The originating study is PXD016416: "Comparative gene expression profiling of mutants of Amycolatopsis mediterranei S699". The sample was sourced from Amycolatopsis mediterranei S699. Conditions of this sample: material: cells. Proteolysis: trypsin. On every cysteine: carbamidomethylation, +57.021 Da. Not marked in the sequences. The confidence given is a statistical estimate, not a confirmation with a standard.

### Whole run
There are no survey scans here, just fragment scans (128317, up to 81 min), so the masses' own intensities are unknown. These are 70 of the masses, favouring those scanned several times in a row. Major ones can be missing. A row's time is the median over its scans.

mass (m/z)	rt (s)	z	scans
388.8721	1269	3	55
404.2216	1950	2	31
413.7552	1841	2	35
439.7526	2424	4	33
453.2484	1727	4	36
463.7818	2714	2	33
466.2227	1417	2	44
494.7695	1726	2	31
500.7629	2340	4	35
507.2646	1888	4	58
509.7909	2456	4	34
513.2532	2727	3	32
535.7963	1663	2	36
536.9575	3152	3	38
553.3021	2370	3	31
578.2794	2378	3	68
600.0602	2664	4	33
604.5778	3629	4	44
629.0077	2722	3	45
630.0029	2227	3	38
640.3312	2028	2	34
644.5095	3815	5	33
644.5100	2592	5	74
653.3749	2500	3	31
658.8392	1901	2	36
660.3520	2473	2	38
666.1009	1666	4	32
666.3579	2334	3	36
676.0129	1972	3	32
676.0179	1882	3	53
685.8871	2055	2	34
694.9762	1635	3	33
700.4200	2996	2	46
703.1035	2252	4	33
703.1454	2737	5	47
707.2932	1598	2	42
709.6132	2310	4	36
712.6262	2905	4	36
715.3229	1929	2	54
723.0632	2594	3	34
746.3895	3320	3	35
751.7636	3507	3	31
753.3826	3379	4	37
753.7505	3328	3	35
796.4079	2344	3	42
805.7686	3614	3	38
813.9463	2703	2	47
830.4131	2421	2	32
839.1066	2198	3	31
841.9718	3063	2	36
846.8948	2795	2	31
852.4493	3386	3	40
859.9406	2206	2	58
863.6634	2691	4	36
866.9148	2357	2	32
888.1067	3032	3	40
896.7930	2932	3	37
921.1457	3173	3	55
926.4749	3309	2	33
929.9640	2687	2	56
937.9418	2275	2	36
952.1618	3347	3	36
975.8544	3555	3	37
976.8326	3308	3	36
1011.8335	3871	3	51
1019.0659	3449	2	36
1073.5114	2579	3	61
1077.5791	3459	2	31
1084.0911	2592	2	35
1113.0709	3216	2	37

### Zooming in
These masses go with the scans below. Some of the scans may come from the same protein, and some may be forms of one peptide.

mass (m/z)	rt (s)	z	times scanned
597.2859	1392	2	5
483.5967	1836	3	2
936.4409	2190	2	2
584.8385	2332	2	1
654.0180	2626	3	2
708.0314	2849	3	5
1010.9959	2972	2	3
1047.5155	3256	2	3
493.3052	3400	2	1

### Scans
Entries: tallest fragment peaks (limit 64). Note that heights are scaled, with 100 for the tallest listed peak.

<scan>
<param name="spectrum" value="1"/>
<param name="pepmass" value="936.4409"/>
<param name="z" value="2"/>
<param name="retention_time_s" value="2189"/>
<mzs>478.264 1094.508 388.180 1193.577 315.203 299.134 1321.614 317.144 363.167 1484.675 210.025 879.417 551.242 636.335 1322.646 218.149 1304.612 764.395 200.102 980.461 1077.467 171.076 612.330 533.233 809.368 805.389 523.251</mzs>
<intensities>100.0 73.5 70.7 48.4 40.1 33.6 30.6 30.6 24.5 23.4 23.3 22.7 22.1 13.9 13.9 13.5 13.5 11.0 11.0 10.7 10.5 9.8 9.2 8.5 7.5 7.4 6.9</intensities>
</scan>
Rank 1: STQAYQVNTDQGTPYAK
P(correct): 99%
Also possible: none close
Marked peaks:
* 218.149 = y2
* 478.264 = y4
* 636.335 = y6
* 764.395 = y7
* 879.417 = y8
* 980.461 = y9
* 1094.508 = y10
* 1193.577 = y11
* 1321.614 = y12
* 1484.675 = y13
* 317.144 = b3
* 388.180 = b4
* 551.242 = b5
* 1077.467 = y10-NH3
* 1304.612 = y12-NH3
* 171.076 = b2-H2O
* 299.134 = b3-H2O
* 533.233 = b5-H2O
* 523.251 = a5
* 200.102 = internal-QA
* 363.167 = internal-QAY

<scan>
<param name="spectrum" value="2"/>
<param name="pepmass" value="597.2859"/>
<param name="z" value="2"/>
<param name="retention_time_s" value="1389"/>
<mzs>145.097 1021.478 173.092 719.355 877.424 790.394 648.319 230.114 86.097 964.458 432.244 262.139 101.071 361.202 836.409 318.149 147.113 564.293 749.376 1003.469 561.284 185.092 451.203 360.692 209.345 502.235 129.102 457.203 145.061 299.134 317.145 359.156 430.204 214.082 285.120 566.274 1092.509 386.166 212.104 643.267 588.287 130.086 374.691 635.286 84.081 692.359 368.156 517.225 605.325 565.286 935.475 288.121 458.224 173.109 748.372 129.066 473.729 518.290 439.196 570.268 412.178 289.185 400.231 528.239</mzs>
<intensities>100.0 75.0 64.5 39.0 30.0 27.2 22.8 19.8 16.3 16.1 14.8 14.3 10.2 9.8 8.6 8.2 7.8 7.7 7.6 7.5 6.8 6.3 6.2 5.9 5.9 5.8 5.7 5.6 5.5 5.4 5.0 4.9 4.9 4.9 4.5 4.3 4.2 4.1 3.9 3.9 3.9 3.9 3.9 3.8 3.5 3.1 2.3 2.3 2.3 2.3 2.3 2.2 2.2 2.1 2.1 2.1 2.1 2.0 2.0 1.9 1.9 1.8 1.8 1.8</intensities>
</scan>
Rank 1: TAGSSAASEAVDK
P(correct): 99%
Also possible: none close
Marked peaks:
* 147.113 = y1
* 262.139 = y2
* 432.244 = y4
* 561.284 = y5
* 648.319 = y6
* 719.355 = y7
* 790.394 = y8
* 877.424 = y9
* 964.458 = y10
* 1021.478 = y11
* 1092.509 = y12
* 173.092 = b2
* 230.114 = b3
* 317.145 = b4
* 129.102 = y1-H2O
* 130.086 = y1-NH3
* 473.729 = y10-H2O^2+
* 1003.469 = y11-H2O
* 502.235 = y11-H2O^2+
* 212.104 = b3-H2O
* 299.134 = b4-H2O
* 386.166 = b5-H2O
* 457.203 = b6-H2O
* 528.239 = b7-H2O
* 145.097 = a2
* 101.071 = internal-AG-CO
* 129.066 = internal-AG
* 145.061 = internal-GS
* 288.121 = internal-ASE
* 359.156 = internal-AASE
* 84.081 = immonium K-NH3

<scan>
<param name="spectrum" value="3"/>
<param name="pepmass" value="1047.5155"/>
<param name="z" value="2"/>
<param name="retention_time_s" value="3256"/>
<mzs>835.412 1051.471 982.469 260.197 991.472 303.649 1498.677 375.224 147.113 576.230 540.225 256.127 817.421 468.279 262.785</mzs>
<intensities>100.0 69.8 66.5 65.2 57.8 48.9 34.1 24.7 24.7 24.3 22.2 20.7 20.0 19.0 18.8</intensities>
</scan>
Rank 1: LPGTVQWNTDFPTFDDLK
P(correct): 90%
Also possible: none close
Marked peaks:
* 147.113 = y1
* 260.197 = y2
* 375.224 = y3
* 835.412 = y7
* 982.469 = y8
* 1498.677 = y12
* 468.279 = b5
* 817.421 = y7-H2O
* 256.127 = internal-PGT
* 576.230 = internal-PTFDD

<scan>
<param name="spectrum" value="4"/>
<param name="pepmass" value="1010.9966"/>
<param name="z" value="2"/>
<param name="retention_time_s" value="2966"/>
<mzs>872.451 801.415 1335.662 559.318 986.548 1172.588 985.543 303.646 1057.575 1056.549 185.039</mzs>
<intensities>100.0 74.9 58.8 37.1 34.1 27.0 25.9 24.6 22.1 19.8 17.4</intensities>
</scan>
Rank 1: VLTDEEYDALAGANPTVSR
P(correct): 60%
Also possible: another sequence or form (confidence 40%)
Marked peaks:
* 559.318 = y5
* 801.415 = y8
* 872.451 = y9
* 985.543 = y10

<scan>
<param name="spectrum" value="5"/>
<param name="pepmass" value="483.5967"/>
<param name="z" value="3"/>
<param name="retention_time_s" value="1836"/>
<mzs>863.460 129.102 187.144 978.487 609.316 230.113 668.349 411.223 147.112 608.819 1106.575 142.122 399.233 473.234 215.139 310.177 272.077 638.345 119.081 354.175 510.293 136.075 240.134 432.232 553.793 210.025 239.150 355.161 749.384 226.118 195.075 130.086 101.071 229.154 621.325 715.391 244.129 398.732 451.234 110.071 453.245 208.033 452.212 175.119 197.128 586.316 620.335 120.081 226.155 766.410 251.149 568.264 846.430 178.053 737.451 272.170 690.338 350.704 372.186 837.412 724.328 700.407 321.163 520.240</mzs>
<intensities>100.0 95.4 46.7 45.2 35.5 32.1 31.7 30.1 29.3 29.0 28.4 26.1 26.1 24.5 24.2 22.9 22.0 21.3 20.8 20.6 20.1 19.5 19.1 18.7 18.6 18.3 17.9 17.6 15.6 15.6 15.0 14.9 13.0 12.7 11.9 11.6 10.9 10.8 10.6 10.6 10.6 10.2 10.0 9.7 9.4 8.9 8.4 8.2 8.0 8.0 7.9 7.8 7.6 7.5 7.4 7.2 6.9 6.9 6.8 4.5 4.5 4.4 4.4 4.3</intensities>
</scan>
Rank 1: no confident match

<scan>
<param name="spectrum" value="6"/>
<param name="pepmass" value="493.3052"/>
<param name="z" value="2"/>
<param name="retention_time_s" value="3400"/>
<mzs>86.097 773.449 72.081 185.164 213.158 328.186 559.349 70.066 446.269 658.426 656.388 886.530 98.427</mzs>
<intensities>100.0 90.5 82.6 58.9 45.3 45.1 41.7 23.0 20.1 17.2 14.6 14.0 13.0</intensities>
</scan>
Rank 1: VLDVLASLR
P(correct): 99%
Also possible: none close
Marked peaks:
* 446.269 = y4
* 559.349 = y5
* 658.426 = y6
* 773.449 = y7
* 886.530 = y8
* 213.158 = b2
* 328.186 = b3
* 185.164 = a2
* 72.081 = immonium V
* 86.097 = immonium L/I

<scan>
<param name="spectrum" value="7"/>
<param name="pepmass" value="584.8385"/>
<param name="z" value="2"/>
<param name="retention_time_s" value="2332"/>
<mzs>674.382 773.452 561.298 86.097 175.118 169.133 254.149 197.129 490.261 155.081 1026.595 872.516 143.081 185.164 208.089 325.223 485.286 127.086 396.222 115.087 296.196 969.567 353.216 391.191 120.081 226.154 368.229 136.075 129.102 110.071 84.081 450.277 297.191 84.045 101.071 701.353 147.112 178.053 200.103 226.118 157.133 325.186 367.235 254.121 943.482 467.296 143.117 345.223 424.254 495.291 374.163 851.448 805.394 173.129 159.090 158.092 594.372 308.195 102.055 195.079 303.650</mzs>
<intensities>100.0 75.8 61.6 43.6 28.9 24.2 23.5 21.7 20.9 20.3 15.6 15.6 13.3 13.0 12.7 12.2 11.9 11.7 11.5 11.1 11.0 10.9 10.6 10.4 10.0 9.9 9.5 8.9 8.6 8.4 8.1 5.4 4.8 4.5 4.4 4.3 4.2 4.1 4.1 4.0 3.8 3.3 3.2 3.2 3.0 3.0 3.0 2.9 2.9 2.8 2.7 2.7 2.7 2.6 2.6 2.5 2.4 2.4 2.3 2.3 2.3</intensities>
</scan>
Rank 1: AAGPVVLAVTDR
P(correct): 99%
Also possible: none close
Marked peaks:
* 175.118 = y1
* 391.191 = y3
* 490.261 = y4
* 561.298 = y5
* 674.382 = y6
* 773.452 = y7
* 872.516 = y8
* 969.567 = y9
* 485.286 = y9^2+
* 1026.595 = y10
* 143.081 = b2
* 200.103 = b3
* 396.222 = b5
* 495.291 = b6
* 158.092 = y1-NH3
* 374.163 = y3-NH3
* 115.087 = a2
* 368.229 = a5
* 467.296 = a6
* 127.086 = internal-GP-CO
* 155.081 = internal-GP
* 169.133 = internal-PV-CO
* 197.129 = internal-PV
* 226.118 = internal-AGP
* 254.149 = internal-GPV
* 296.196 = internal-PVV
* 325.186 = internal-AGPV
* 353.216 = internal-GPVV
* 86.097 = immonium L/I

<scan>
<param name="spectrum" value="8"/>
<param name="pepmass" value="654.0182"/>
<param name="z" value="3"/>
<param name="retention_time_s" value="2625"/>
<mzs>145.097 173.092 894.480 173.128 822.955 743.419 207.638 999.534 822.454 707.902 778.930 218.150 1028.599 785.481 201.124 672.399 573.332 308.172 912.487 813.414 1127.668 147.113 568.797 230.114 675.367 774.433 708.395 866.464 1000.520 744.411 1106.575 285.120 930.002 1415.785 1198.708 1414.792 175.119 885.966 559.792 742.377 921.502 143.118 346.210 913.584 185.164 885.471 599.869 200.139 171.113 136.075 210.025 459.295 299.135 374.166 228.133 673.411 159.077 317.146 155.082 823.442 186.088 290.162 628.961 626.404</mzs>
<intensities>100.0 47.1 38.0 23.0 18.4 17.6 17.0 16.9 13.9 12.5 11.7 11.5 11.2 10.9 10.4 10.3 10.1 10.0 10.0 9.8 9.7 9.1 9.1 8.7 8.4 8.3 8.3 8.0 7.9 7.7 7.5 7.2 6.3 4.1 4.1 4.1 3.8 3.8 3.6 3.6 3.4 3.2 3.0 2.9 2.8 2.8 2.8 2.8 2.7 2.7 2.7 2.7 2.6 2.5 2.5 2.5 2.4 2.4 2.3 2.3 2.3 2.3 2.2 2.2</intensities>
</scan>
Compared with scan 2, the neutral mass is about 766.48 Da heavier. Shared peaks include that scan's b2, b3, b4 and y1. Moved by the same mass: scan 2's y2 to 1028.599 (y9 here), y4 to 1198.708 (y11 here), y6 to 1414.792 (y13 here).
Rank 1: TAGSSAASEAVDKLVNLQAK
P(correct): 99%
Also possible: none close
Marked peaks:
* 147.113 = y1
* 218.150 = y2
* 346.210 = y3
* 459.295 = y4
* 573.332 = y5
* 672.399 = y6
* 785.481 = y7
* 913.584 = y8
* 1028.599 = y9
* 1127.668 = y10
* 1198.708 = y11
* 599.869 = y11^2+
* 1414.792 = y13
* 707.902 = y13^2+
* 743.419 = y14^2+
* 778.930 = y15^2+
* 822.454 = y16^2+
* 894.480 = y18^2+
* 930.002 = y19^2+
* 173.092 = b2
* 230.114 = b3
* 317.146 = b4
* 200.139 = y2-H2O
* 201.124 = y2-NH3
* 885.471 = y18-H2O^2+
* 885.966 = y18-NH3^2+
* 921.502 = y19-NH3^2+
* 155.082 = b2-H2O
* 299.135 = b4-H2O
* 742.377 = b16-H2O^2+
* 145.097 = a2
* 143.118 = internal-AV-CO
* 159.077 = internal-SA
* 171.113 = internal-AV
* 228.133 = internal-NL
* 822.955 = y16^2+ 13C
* 1415.785 = y13 13C

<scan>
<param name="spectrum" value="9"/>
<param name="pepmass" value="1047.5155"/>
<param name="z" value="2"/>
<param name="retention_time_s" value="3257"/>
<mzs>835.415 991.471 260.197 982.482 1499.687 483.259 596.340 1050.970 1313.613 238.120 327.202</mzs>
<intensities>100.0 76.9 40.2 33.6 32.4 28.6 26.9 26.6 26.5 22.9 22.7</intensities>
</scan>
Same precursor as scan 3 and at about the same time. Shared peaks include scan 3's y2, y7 and y8.
Rank 1: LPGTVQWNTDFPTFDDLK
P(correct): 60%
Also possible: another sequence or form (confidence 40%)
Marked peaks:
* 260.197 = y2
* 835.415 = y7
* 982.482 = y8
* 596.340 = b6
* 483.259 = internal-PGTVQ

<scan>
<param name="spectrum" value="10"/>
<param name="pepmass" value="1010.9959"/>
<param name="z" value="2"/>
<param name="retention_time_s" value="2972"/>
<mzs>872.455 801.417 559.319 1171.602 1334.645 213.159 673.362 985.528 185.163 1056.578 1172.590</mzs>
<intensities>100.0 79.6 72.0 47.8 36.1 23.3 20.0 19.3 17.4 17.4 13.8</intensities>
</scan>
Rank 1: VLTDEEYDALAGANPTVSR
P(correct): 99%
Also possible: none close
Marked peaks:
* 559.319 = y5
* 673.362 = y6
* 801.417 = y8
* 872.455 = y9
* 985.528 = y10
* 1056.578 = y11
* 1171.602 = y12
* 213.159 = b2
* 185.163 = a2

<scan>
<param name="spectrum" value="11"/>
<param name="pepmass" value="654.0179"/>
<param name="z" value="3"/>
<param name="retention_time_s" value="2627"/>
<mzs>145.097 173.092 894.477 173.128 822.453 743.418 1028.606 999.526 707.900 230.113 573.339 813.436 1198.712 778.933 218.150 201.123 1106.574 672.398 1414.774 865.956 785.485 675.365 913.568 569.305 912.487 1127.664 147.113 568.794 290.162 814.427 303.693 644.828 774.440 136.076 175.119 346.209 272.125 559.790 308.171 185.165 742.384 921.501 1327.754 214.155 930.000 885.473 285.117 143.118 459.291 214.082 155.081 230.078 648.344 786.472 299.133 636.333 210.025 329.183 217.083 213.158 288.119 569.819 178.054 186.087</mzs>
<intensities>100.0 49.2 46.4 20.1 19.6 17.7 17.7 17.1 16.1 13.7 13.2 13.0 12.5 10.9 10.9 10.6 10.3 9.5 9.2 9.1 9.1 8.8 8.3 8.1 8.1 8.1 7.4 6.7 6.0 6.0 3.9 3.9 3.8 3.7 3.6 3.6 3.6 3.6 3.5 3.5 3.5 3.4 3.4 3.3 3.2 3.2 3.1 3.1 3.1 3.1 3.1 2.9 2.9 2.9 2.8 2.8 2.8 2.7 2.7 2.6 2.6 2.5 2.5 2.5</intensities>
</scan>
Same precursor as scan 8 and at about the same time. The peaks in common include that scan's y11, y13, y13^2+, y14^2+, y15^2+, y16^2+, y18^2+ and y19^2+.
Rank 1: TAGSSAASEAVDKLVNLQAK
P(correct): 99%
Also possible: none close
Marked peaks:
* 147.113 = y1
* 218.150 = y2
* 346.209 = y3
* 459.291 = y4
* 573.339 = y5
* 672.398 = y6
* 785.485 = y7
* 913.568 = y8
* 1028.606 = y9
* 1127.664 = y10
* 1198.712 = y11
* 1327.754 = y12
* 1414.774 = y13
* 707.900 = y13^2+
* 743.418 = y14^2+
* 778.933 = y15^2+
* 822.453 = y16^2+
* 865.956 = y17^2+
* 894.477 = y18^2+
* 930.000 = y19^2+
* 173.092 = b2
* 230.113 = b3
* 644.828 = b14^2+
* 201.123 = y2-NH3
* 329.183 = y3-NH3
* 813.436 = y16-H2O^2+
* 885.473 = y18-H2O^2+
* 155.081 = b2-H2O
* 299.133 = b4-H2O
* 742.384 = b16-H2O^2+
* 145.097 = a2
* 648.344 = precursor-NH3^3+
* 185.165 = internal-LV-CO
* 213.158 = internal-LV
* 217.083 = internal-SE
* 288.119 = internal-ASE

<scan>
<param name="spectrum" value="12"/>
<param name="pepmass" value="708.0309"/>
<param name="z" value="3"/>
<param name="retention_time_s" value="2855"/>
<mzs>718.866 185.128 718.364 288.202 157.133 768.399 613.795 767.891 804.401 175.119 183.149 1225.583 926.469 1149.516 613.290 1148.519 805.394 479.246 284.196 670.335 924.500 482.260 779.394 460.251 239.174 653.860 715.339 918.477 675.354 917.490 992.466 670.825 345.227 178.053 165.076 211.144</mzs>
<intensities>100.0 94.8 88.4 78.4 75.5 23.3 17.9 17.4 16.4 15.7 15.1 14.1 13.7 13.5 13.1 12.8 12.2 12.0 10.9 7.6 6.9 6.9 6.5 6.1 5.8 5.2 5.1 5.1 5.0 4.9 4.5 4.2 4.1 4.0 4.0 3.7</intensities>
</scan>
Rank 1: no peptide assigned

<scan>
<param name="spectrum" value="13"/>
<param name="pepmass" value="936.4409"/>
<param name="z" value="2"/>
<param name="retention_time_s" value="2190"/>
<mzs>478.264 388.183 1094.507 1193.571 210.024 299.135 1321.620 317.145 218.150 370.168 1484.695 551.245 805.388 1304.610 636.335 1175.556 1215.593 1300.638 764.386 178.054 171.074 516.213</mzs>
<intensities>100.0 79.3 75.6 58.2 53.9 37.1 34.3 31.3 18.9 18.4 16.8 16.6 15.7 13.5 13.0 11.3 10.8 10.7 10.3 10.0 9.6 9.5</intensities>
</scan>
Same precursor as scan 1 and at about the same time. Shared peaks include scan 1's y2, y4, y6, y7, y10, y11, y12 and y13.
Rank 1: STQAYQVNTDQGTPYAK
P(correct): 99%
Also possible: none close
Marked peaks:
* 218.150 = y2
* 478.264 = y4
* 636.335 = y6
* 764.386 = y7
* 1094.507 = y10
* 1193.571 = y11
* 1321.620 = y12
* 1484.695 = y13
* 317.145 = b3
* 388.183 = b4
* 551.245 = b5
* 1175.556 = y11-H2O
* 1304.610 = y12-NH3
* 171.074 = b2-H2O
* 299.135 = b3-H2O
* 370.168 = b4-H2O

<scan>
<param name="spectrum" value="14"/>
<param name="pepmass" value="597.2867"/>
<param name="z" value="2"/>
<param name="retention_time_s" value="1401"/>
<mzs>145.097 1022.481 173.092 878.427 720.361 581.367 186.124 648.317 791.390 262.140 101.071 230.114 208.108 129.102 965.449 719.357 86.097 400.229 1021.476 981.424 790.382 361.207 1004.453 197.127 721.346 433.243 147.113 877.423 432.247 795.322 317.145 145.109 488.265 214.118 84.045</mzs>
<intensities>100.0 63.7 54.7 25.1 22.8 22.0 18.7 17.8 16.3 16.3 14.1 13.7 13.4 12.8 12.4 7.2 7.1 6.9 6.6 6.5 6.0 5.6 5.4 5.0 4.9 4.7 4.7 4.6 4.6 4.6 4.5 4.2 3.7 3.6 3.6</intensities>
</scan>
Same precursor as scan 2 and at about the same time. Shared peaks include that scan's y1, y2, y4, y6, y7, y8, y9 and y11.
Rank 1: TAGSSAASEAVDK
P(correct): 99%
Also possible: none close
Marked peaks:
* 147.113 = y1
* 262.140 = y2
* 361.207 = y3
* 432.247 = y4
* 648.317 = y6
* 719.357 = y7
* 790.382 = y8
* 877.423 = y9
* 1021.476 = y11
* 173.092 = b2
* 230.114 = b3
* 317.145 = b4
* 129.102 = y1-H2O
* 1004.453 = y11-NH3
* 145.097 = a2
* 84.045 = immonium E-H2O

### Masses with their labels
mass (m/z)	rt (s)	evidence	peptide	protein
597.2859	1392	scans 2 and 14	TAGSSAASEAVDK	Flagellar basal body-associated protein FliL (A0A9R0NQ83)
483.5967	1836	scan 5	no label	-
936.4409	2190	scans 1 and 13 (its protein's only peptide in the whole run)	STQAYQVNTDQGTPYAK	Surface protein (A0A9R0P5Q1) (rests on one peptide)
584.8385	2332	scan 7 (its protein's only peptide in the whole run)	AAGPVVLAVTDR	N-acetyltransferase domain-containing protein (A0A9R0NZD0) (rests on one peptide)
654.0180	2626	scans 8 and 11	TAGSSAASEAVDKLVNLQAK	Flagellar basal body-associated protein FliL (A0A9R0NQ83)
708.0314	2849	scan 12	no label	-
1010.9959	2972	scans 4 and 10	VLTDEEYDALAGANPTVSR	Flagellar basal body-associated protein FliL (A0A9R0NQ83)
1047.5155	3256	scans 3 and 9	LPGTVQWNTDFPTFDDLK	Flagellar basal body-associated protein FliL (A0A9R0NQ83)
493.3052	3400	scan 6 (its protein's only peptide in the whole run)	VLDVLASLR	ESX secretion-associated protein EspG (A0A9R0UKD2) (rests on one peptide)

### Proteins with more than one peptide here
- Scans 2, 3, 8, 10, 11 and 14: 4 peptides of Flagellar basal body-associated protein FliL (RAM_00615, A0A9R0NQ83). These scans cover residues 244-261, 265-283 and 302-321 of its 391 residues. Scans 4 and 9 may belong here too.